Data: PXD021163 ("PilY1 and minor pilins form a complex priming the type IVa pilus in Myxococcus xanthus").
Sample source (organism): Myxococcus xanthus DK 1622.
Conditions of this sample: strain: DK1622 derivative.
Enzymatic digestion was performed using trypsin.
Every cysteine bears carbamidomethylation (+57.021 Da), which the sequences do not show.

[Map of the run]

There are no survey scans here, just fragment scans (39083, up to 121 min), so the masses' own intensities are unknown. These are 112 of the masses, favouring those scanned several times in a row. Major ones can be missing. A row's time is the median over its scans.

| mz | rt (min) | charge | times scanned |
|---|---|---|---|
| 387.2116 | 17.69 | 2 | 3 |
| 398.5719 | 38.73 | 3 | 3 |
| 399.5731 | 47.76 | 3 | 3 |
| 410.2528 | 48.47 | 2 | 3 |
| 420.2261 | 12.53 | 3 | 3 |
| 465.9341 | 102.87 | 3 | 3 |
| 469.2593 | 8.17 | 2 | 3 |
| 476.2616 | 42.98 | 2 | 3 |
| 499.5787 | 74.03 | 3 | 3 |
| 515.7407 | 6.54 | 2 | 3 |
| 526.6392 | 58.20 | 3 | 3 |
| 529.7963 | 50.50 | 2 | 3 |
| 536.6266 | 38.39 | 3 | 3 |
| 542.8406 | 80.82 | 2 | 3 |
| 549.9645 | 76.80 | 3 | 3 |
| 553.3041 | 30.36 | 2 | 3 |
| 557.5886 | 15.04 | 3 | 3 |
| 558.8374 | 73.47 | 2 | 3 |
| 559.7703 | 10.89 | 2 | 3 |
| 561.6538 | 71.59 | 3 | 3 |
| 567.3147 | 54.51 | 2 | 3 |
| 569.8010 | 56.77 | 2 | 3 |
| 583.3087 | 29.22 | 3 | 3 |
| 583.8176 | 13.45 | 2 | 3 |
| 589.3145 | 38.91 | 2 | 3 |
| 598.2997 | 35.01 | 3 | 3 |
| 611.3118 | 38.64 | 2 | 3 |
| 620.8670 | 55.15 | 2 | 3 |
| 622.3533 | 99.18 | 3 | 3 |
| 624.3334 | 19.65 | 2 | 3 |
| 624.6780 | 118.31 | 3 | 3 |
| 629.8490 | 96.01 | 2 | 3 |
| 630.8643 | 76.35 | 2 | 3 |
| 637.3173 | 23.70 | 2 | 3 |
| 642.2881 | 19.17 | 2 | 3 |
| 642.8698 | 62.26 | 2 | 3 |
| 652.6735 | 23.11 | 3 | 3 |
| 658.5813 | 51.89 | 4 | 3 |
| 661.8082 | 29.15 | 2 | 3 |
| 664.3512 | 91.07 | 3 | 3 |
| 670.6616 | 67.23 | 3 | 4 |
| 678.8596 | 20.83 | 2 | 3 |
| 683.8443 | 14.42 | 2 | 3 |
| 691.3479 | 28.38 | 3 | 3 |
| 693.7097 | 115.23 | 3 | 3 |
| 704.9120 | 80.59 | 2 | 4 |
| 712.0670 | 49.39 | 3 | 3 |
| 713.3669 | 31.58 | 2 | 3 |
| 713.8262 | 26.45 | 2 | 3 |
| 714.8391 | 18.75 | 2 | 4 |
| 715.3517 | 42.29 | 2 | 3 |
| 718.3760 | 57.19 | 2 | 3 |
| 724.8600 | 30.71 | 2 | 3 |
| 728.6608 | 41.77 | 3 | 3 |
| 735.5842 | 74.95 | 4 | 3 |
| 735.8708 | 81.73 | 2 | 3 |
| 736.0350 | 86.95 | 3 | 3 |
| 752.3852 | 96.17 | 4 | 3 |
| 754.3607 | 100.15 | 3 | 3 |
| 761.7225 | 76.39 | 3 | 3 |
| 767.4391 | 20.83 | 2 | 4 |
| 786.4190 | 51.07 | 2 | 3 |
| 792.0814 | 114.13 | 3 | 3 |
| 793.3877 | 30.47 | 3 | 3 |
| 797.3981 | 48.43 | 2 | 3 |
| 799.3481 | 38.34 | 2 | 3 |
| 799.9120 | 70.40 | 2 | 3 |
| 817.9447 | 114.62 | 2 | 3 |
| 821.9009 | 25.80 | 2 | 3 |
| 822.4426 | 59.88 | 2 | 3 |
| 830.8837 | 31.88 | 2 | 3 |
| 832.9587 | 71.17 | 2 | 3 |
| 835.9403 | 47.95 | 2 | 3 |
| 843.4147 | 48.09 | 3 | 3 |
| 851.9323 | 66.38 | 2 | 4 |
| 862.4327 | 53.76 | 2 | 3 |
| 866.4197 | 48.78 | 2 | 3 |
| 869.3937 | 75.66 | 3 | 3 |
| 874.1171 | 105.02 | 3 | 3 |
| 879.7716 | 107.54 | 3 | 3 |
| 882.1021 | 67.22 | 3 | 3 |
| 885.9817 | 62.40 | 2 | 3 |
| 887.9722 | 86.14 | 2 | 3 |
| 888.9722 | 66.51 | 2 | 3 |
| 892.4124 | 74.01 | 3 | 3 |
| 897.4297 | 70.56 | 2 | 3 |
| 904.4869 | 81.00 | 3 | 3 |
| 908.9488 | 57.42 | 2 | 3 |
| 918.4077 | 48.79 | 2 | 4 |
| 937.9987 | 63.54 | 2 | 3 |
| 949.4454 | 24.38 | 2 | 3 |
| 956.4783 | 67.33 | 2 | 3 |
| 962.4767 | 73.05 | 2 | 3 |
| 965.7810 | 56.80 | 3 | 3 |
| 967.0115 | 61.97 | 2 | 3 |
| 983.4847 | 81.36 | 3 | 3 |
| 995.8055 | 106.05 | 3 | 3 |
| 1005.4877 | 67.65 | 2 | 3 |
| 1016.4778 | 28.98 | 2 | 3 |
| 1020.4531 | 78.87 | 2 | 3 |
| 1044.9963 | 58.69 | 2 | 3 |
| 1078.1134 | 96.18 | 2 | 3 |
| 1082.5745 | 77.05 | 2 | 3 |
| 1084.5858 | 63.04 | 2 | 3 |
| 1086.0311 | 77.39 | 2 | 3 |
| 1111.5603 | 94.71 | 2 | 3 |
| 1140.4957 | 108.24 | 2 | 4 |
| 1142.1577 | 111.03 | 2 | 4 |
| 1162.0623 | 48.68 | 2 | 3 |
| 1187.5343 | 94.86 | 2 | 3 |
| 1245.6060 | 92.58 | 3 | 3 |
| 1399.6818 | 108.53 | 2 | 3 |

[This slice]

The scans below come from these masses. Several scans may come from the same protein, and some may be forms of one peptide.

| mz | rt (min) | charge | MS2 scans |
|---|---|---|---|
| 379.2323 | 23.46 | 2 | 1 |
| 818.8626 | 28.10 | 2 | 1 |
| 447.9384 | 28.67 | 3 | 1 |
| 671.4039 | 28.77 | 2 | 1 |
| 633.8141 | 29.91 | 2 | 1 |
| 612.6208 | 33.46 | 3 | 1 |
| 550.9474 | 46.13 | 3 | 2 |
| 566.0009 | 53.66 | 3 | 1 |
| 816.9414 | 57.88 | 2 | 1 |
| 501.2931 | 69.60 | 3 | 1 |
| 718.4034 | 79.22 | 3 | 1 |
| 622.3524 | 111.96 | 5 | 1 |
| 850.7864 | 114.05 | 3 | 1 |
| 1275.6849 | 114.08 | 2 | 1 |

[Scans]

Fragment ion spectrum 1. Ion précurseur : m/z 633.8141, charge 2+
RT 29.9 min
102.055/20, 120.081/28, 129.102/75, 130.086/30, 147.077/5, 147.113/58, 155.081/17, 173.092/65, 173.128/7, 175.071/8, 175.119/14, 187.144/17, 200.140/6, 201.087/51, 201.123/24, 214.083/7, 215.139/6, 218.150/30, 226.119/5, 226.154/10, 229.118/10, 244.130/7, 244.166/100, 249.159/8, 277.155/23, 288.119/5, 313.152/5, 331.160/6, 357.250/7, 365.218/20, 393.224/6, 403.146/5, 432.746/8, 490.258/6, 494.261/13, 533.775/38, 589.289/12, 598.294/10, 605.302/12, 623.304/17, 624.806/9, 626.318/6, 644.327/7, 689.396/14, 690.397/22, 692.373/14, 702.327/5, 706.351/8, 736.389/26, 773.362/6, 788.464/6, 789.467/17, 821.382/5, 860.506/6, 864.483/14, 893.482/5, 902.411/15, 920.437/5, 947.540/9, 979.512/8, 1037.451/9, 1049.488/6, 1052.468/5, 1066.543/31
Peak identities:
147.113: y1
218.150: y2
365.218: y3
494.261: y4
623.304: y5
736.389: y6
864.483: y7
432.746: y7²⁺
979.512: y8
490.258: y8²⁺
1066.543: y9
533.775: y9²⁺
598.294: y10²⁺
201.087: b2
288.119: b3
403.146: b4
644.327: b6
773.362: b7
902.411: b8
1049.488: b9
129.102: y1-H2O
130.086: y1-NH3
200.140: y2-H2O
201.123: y2-NH3
589.289: y10-H2O²⁺
626.318: b6-H2O
173.092: a2
624.806: precursor-H2O²⁺
244.130: int. DK
313.152: int. SDK-H2O
331.160: int. SDK
102.055: imm(E)
120.081: imm(F)
Possible identities: {"AESDKLEEFAK": "99%"}
Protein: Aspartate--tRNA(Asp/Asn) ligase (aspS, Q1D3C3)

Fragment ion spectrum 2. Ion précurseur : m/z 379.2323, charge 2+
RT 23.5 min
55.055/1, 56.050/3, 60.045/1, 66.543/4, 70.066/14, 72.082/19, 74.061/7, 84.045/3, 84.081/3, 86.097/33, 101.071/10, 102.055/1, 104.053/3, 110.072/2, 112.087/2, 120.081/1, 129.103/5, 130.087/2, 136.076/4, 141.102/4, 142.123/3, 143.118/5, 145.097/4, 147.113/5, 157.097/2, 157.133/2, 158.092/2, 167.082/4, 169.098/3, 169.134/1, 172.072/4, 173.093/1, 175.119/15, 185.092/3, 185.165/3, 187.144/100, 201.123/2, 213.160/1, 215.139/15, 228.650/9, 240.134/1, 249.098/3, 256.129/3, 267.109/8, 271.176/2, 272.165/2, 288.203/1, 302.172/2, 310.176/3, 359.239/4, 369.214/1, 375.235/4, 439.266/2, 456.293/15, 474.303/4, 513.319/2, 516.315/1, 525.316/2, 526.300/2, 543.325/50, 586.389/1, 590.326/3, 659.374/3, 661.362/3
Peak identities:
175.119: y1
288.203: y2
359.239: y3
456.293: y4
228.650: y4²⁺
543.325: y5
272.165: y5²⁺
215.139: b2
302.172: b3
158.092: y1-NH3
271.176: y2-NH3
439.266: y4-NH3
525.316: y5-H2O
526.300: y5-NH3
74.061: a1
187.144: a2
141.102: int. PA-CO
157.097: int. SP-CO
167.082: int. SP-H2O
169.098: int. PA
185.092: int. SP
201.123: int. IS
256.129: int. SPA
369.214: int. ISPA
60.045: imm(S)
70.066: imm(P)
86.097: imm(L/I)
112.087: imm(R-NH3)
Possible identities: {"TISPALR": "98%"}
Protein: Aspartate--tRNA(Asp/Asn) ligase (aspS, Q1D3C3)

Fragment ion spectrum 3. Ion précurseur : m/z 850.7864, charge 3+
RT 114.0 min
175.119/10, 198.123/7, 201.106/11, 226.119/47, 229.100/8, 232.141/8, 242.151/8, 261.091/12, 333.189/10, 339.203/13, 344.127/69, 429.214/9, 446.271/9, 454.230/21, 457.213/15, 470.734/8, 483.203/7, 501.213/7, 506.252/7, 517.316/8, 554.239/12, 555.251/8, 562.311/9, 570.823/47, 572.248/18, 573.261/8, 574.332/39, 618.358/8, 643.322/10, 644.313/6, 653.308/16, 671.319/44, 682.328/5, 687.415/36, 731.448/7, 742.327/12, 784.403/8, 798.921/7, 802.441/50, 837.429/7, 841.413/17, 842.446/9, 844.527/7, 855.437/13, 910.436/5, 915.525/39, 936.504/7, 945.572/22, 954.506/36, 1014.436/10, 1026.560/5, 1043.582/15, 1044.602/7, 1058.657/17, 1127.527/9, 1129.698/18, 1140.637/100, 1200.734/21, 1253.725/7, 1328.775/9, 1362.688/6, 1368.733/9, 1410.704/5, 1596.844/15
Peak identities:
175.119: y1
232.141: y2
333.189: y3
446.271: y4
517.316: y5
574.332: y6
687.415: y7
802.441: y8
915.525: y9
1043.582: y10
1140.637: y11
570.823: y11²⁺
1253.725: y12
1368.733: y13
1596.844: y15
798.921: y15²⁺
784.403: b9
855.437: b10
954.506: b11
1410.704: b15
1026.560: y10-NH3
562.311: y11-NH3²⁺
618.358: y12-H2O²⁺
837.429: b10-H2O
936.504: b11-H2O
198.123: int. PQ-CO
201.106: int. PM-CO
226.119: int. PQ
229.100: int. PM
242.151: int. QI
339.203: int. LPQ
344.127: int. PMD
454.230: int. DLPQ
457.213: int. PMDL
501.213: int. PMGGGT
Possible identities: {"VAIPMGGGTAVPMDLPQIDLGALTGR": "99%"}
Protein: Uncharacterized protein (MXAN_2502, Q1D9F2)

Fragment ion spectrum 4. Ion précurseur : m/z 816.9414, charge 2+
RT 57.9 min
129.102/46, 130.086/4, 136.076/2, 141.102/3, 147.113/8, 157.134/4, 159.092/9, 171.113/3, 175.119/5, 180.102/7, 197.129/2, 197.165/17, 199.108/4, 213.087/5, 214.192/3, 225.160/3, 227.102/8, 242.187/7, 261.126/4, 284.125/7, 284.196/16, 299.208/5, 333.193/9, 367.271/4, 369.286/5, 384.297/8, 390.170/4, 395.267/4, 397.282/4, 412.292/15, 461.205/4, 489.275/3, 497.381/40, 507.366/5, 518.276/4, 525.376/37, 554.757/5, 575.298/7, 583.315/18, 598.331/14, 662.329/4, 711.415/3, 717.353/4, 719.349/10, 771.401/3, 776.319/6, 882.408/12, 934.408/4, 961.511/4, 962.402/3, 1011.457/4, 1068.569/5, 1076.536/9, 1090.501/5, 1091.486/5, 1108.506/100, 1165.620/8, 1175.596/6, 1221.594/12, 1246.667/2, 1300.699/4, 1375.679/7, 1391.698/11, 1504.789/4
Peak identities:
147.113: y1
333.193: y2
518.276: y4
575.298: y5
662.329: y6
719.349: y7
882.408: y8
1011.457: y9
1108.506: y10
554.757: y10²⁺
1221.594: y11
1391.698: y13
1504.789: y14
242.187: b2
299.208: b3
412.292: b4
525.376: b5
1300.699: b13
129.102: y1-H2O
130.086: y1-NH3
1090.501: y10-H2O
1091.486: y10-NH3
225.160: b2-NH3
395.267: b4-NH3
507.366: b5-H2O
214.192: a2
384.297: a4
497.381: a5
171.113: int. LG
199.108: int. PE-CO
227.102: int. PE
284.196: int. LGL
397.282: int. LGLI
136.076: imm(Y)
159.092: imm(W)
Possible identities: {"KLGLIPEYGSGGQWK": "99%"}
Protein: Aspartate--tRNA(Asp/Asn) ligase (aspS, Q1D3C3)

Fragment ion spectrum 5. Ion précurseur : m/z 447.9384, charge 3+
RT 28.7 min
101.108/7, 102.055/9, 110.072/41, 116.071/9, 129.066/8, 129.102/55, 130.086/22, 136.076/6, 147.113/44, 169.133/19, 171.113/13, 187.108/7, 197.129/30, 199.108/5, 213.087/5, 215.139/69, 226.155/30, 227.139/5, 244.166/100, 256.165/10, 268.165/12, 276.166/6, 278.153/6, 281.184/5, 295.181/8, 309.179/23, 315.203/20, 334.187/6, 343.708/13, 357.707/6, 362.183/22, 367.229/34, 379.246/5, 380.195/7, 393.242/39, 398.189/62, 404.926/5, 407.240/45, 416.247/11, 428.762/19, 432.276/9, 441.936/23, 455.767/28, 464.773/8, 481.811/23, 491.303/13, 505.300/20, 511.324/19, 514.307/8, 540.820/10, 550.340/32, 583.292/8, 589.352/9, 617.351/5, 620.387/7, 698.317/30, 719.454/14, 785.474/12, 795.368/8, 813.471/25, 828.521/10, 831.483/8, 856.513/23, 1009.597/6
Peak identities:
147.113: y1
244.166: y2
315.203: y3
511.324: y5
256.165: y5²⁺
432.276: y8²⁺
481.811: y9²⁺
550.340: y10²⁺
367.229: y10³⁺
404.926: y11³⁺
380.195: b3
831.483: b7
416.247: b7²⁺
464.773: b8²⁺
514.307: b9²⁺
129.102: y1-H2O
130.086: y1-NH3
226.155: y2-H2O
227.139: y2-NH3
362.183: b3-H2O
617.351: b5-H2O
309.179: b5-H2O²⁺
357.707: b6-H2O²⁺
813.471: b7-H2O
407.240: b7-H2O²⁺
455.767: b8-H2O²⁺
1009.597: b9-H2O
505.300: b9-H2O²⁺
540.820: b10-H2O²⁺
589.352: b11-H2O²⁺
102.055: a1
215.139: a2
441.936: precursor-H2O³⁺
169.133: int. PV-CO
171.113: int. VA
197.129: int. PV
268.165: int. PVA
101.108: imm(K)
110.072: imm(H)
Possible identities: {"EIHVRPVPVAPK": "99%"}
Protein: Aspartate--tRNA(Asp/Asn) ligase (aspS, Q1D3C3)

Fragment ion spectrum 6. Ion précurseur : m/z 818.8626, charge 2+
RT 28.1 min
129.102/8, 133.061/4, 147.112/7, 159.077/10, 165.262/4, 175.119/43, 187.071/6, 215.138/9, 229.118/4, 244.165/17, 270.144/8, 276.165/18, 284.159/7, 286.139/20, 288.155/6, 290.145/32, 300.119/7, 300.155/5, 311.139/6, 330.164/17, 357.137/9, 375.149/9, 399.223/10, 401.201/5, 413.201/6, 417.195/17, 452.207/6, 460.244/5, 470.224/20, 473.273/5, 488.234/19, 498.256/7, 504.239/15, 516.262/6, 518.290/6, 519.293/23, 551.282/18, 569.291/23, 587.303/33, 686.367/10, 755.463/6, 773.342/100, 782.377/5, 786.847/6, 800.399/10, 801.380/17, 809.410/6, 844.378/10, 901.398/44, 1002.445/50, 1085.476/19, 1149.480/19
Peak identities:
175.119: y1
290.145: y2
504.239: y4
773.342: y7
844.378: y8
901.398: y9
1002.445: y10
1149.480: y11
159.077: b2
375.149: b4
488.234: b5
1085.476: y11-CH4SO
357.137: b4-H2O
470.224: b5-H2O
229.118: int. DL
330.164: int. TDL
Possible identities: {"TGTDLM[Oxidation]TGAPGDVDDR": "99%"}
Protein: Aspartate--tRNA(Asp/Asn) ligase (aspS, Q1D3C3)

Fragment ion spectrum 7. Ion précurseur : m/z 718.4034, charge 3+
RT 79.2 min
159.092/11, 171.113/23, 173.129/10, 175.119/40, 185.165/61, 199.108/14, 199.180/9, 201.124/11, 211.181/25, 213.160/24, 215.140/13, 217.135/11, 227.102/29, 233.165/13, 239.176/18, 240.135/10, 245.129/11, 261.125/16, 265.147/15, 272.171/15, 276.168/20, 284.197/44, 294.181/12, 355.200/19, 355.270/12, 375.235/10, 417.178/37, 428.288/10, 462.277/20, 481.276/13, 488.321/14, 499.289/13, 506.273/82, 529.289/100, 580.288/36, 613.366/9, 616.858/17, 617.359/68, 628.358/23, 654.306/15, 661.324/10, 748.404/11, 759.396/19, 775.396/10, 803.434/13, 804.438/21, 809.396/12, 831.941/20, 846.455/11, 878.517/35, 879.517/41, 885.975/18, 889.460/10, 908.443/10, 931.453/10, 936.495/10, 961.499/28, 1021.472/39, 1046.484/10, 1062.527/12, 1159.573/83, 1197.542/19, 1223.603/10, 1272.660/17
Peak identities:
175.119: y1
506.273: y4
1062.527: y9
1159.573: y10
580.288: y10²⁺
1272.660: y11
885.975: y17²⁺
171.113: b2
284.197: b3
245.129: y4-NH3²⁺
654.306: int. PPDKTD
Possible identities: {"LGLVGAGVTILPPDKTDPSFR": "90%"}
Protein: Uncharacterized protein (MXAN_2502, Q1D9F2)
Probable second peptide in the scan: VKDNPEAMAQLGVAHATVQCMELLSR, 4+, precursor 717.86. Ions: y3 375.235, y4 488.321, y5 617.359, y6 748.404

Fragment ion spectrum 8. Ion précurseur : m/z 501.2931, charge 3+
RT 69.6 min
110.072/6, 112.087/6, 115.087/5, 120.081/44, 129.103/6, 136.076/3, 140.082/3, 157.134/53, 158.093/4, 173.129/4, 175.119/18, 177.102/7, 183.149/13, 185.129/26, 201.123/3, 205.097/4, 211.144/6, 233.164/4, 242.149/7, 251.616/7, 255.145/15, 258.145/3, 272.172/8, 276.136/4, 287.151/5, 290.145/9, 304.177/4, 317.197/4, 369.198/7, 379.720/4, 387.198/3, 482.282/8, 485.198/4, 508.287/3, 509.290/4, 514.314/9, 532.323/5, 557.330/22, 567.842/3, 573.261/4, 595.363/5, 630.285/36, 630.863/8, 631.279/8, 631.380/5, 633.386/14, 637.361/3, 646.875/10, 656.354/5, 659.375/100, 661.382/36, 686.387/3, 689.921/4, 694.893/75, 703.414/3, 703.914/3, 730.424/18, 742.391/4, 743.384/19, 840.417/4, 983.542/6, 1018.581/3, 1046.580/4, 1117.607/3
Peak identities:
175.119: y1
272.172: y2
532.323: y4
730.424: y6
557.330: y9²⁺
630.863: y10²⁺
659.375: y11²⁺
694.893: y12²⁺
185.129: b2
242.149: b3
1117.607: b10
158.093: y1-NH3
255.145: y2-NH3
983.542: y8-NH3
686.387: y12-NH3²⁺
157.134: a2
177.102: int. GF-CO
183.149: int. LP-CO
205.097: int. GF
211.144: int. LP
276.136: int. AGF
112.087: imm(R-NH3)
120.081: imm(F)
Possible identities: {"LAGFLNRPTFLPR": "99%"}
Protein: Uncharacterized protein (MXAN_2502, Q1D9F2)
Probable second peptide in the scan: FRPLFPLGAPDRD, 3+, precursor 500.94. Ions: y2 290.145, b2 304.177, b4 514.314, y5 573.261, y6 630.285, b5 661.382, y8 840.417

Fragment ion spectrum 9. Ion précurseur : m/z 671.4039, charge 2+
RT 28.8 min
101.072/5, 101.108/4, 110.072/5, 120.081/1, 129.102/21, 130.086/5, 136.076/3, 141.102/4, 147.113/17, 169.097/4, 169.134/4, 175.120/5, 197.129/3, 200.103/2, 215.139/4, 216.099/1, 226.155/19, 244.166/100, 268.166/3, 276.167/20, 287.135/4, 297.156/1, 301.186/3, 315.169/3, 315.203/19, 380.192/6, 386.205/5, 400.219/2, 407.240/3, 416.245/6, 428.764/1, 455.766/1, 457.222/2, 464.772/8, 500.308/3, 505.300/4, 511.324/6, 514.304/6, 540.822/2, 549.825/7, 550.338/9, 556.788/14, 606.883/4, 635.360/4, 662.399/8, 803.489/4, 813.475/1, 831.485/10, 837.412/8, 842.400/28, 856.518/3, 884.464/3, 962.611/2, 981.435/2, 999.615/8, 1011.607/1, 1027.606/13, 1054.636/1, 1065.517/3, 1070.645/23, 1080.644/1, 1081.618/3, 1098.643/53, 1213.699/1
Same neutral mass as scan 5, in a different charge state and at about the same time. The peaks in common include scan 5's b7²⁺, b8²⁺, b9²⁺, y1, y2, y3, y5 and y10²⁺.
Peak identities:
147.113: y1
244.166: y2
315.203: y3
511.324: y5
962.611: y9
550.338: y10²⁺
606.883: y11²⁺
380.192: b3
635.360: b5
831.485: b7
416.245: b7²⁺
464.772: b8²⁺
1027.606: b9
514.304: b9²⁺
1098.643: b10
549.825: b10²⁺
129.102: y1-H2O
130.086: y1-NH3
226.155: y2-H2O
813.475: b7-H2O
407.240: b7-H2O²⁺
455.766: b8-H2O²⁺
505.300: b9-H2O²⁺
1081.618: b10-NH3
540.822: b10-H2O²⁺
215.139: a2
803.489: a7
999.615: a9
1070.645: a10
662.399: precursor-H2O²⁺
141.102: int. AP-CO
169.097: int. AP
169.134: int. PV-CO
197.129: int. PV
268.166: int. PVA
101.108: imm(K)
110.072: imm(H)
Possible identities: {"EIHVRPVPVAPK": "99%"}
Protein: Aspartate--tRNA(Asp/Asn) ligase (aspS, Q1D3C3)

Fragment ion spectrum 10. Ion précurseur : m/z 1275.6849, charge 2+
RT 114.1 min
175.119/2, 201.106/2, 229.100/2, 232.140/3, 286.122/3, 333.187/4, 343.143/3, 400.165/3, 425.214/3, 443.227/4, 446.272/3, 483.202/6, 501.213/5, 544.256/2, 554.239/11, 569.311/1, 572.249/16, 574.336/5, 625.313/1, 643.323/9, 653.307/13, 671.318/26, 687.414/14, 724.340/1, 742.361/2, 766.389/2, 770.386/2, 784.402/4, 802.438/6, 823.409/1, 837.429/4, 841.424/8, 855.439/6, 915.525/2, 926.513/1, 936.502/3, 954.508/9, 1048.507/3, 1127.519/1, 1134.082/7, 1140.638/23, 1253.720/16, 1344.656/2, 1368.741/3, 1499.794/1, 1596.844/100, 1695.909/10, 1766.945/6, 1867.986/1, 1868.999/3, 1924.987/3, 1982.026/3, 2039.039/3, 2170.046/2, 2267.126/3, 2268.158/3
Same neutral mass as scan 3, in a different charge state and at about the same time. The peaks in common include scan 3's y6, y7, y8, y9, y11, y12, y13 and y15.
Peak identities:
175.119: y1
232.140: y2
333.187: y3
446.272: y4
574.336: y6
687.414: y7
802.438: y8
915.525: y9
1140.638: y11
1253.720: y12
1368.741: y13
1499.794: y14
1596.844: y15
1695.909: y16
1766.945: y17
1867.986: y18
1982.026: y20
2039.039: y21
2267.126: y23
1134.082: y23²⁺
569.311: b6
784.402: b9
855.439: b10
954.508: b11
766.389: b9-H2O
837.429: b10-H2O
936.502: b11-H2O
926.513: a11
201.106: int. PM-CO
229.100: int. PM
286.122: int. PMG
343.143: int. PMGG
400.165: int. PMGGG
501.213: int. PMGGGT
Possible identities: {"VAIPMGGGTAVPMDLPQIDLGALTGR": "90%"}
Protein: Uncharacterized protein (MXAN_2502, Q1D9F2)

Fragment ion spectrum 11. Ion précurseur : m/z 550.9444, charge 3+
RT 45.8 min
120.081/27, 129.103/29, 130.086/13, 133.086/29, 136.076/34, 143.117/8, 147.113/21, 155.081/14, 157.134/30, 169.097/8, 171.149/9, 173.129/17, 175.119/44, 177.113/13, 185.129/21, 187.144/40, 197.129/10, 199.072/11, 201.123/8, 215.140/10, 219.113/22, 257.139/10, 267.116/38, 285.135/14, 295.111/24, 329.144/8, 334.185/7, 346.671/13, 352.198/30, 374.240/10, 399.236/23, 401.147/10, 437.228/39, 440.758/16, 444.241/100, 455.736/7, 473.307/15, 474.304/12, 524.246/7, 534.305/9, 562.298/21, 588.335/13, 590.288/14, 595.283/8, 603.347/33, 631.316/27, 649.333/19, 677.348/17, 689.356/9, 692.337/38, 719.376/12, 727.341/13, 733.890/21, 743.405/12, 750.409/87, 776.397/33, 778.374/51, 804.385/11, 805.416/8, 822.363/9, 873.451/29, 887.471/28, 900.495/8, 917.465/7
Peak identities:
147.113: y1
374.240: y3
473.307: y4
588.335: y5
719.376: y6
776.397: y7
873.451: y8
437.228: y8²⁺
399.236: b3
562.298: b4
649.333: b5
778.374: b6
129.103: y1-H2O
130.086: y1-NH3
631.316: b5-H2O
534.305: a4
329.144: int. DVN
401.147: int. PGMD
136.076: imm(Y)
Possible identities: {"RLEYSEPGMDVNIK": "99%"}
Protein: Uncharacterized protein (MXAN_2502, Q1D9F2)
Probable second peptide in the scan: ALLDVASEAGR, 2+, precursor 551.30. Ions: y1 175.119, b2 185.129, y6 590.288, y7 689.356, y8 804.385, y9 917.465

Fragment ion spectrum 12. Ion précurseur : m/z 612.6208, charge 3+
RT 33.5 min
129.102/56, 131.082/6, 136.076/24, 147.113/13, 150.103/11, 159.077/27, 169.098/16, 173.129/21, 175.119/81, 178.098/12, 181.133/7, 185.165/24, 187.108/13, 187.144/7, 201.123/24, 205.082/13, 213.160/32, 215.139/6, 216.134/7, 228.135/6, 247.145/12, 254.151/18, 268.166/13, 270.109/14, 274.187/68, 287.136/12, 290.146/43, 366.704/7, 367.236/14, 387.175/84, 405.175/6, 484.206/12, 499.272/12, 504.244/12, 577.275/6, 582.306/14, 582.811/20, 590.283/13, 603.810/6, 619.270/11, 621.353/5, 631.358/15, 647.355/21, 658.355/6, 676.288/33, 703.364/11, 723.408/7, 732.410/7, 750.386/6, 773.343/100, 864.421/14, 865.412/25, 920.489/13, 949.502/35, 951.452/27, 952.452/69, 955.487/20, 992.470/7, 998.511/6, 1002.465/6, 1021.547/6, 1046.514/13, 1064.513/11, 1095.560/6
Compared with scan 6, this peptide measures about 199.13 Da heavier. Shared peaks include scan 6's y1, y2, y4, y7 and y10.
Peak identities:
175.119: y1
290.146: y2
405.175: y3
504.244: y4
619.270: y5
676.288: y6
773.343: y7
387.175: y7²⁺
1002.465: y10
216.134: b2
590.283: b6
703.364: b7
992.470: b10
270.109: int. PGD
484.206: int. PGDVD
Possible identities: {"SKTGTDLMTGAPGDVDDR": "99%"}
Protein: Aspartate--tRNA(Asp/Asn) ligase (aspS, Q1D3C3)

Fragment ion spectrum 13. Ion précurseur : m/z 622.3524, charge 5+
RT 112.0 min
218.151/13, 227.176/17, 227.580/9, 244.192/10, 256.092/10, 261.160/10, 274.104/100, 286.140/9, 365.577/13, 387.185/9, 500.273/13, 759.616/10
Peak identities:
218.151: y2
274.104: b3
387.185: b4
500.273: b5
256.092: b3-H2O
227.176: int. LL
261.160: int. LF
286.140: int. GDL
Possible identities: {"TGDLLLFQFGKEALVHTVMANLRVHVAK": "60%"}
Protein: Aspartate--tRNA(Asp/Asn) ligase (aspS, Q1D3C3), if the peptide is right

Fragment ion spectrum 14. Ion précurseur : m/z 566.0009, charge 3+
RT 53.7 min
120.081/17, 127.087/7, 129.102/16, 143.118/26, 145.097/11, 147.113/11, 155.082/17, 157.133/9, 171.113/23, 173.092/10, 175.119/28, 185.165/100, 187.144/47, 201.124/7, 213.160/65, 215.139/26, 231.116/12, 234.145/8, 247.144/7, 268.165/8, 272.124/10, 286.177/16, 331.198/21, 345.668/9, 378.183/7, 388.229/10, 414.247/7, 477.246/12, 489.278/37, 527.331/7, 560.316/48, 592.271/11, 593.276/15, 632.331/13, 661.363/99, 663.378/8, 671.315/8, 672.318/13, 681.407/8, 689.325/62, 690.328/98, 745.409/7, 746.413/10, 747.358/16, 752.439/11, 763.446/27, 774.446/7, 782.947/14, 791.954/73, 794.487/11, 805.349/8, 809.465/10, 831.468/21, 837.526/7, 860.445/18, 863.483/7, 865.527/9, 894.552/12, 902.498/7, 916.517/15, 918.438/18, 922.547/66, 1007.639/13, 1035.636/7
Peak identities:
175.119: y1
388.229: y3
489.278: y4
560.316: y5
661.363: y6
774.446: y7
831.468: y8
902.498: y9
763.446: y15²⁺
791.954: y16²⁺
171.113: b2
527.331: b5
681.407: b7
794.487: b8
865.527: b9
922.547: b10
1035.636: b11
782.947: y16-H2O²⁺
752.439: b16-H2O²⁺
143.118: a2
837.526: a9
894.552: a10
1007.639: a11
268.165: int. PGL
286.177: int. ITA
414.247: int. GSLR
Possible identities: {"IGSLRPGLAGITATNVR": "99%"}
Protein: Uncharacterized protein (MXAN_2502, Q1D9F2)

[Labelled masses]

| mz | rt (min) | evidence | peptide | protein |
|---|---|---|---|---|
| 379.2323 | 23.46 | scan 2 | TISPALR | aspS |
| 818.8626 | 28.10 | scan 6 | TGTDLM[Oxidation]TGAPGDVDDR | aspS |
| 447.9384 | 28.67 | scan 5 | EIHVRPVPVAPK | aspS |
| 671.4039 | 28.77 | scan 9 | EIHVRPVPVAPK | aspS |
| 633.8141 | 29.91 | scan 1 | AESDKLEEFAK | aspS |
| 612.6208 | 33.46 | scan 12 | SKTGTDLMTGAPGDVDDR | aspS |
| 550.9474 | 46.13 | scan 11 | RLEYSEPGMDVNIK | Uncharacterized protein (Q1D9F2) |
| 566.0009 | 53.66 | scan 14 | IGSLRPGLAGITATNVR | Uncharacterized protein (Q1D9F2) |
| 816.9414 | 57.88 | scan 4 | KLGLIPEYGSGGQWK | aspS |
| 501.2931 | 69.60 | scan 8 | LAGFLNRPTFLPR | Uncharacterized protein (Q1D9F2) |
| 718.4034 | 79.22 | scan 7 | LGLVGAGVTILPPDKTDPSFR | Uncharacterized protein (Q1D9F2) |
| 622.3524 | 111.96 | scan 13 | TGDLLLFQFGKEALVHTVMANLRVHVAK (uncertain) | aspS, if the peptide is right |
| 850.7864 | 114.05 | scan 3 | VAIPMGGGTAVPMDLPQIDLGALTGR | Uncharacterized protein (Q1D9F2) |
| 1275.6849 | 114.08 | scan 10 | VAIPMGGGTAVPMDLPQIDLGALTGR | Uncharacterized protein (Q1D9F2) |

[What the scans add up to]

- Scans 1, 2, 4, 5, 6, 9 and 12: 6 peptides of Aspartate--tRNA(Asp/Asn) ligase (aspS, Q1D3C3). These scans cover residues 346-356, 382-388, 427-441, 573-590 and 594-605 of its 606 residues. Scan 13 may belong here too.
- Scans 3, 7, 8, 10, 11 and 14: 5 peptides of Uncharacterized protein (MXAN_2502, Q1D9F2). These scans cover residues 54-70, 205-230, 263-276, 285-305 and 309-321 of its 322 residues.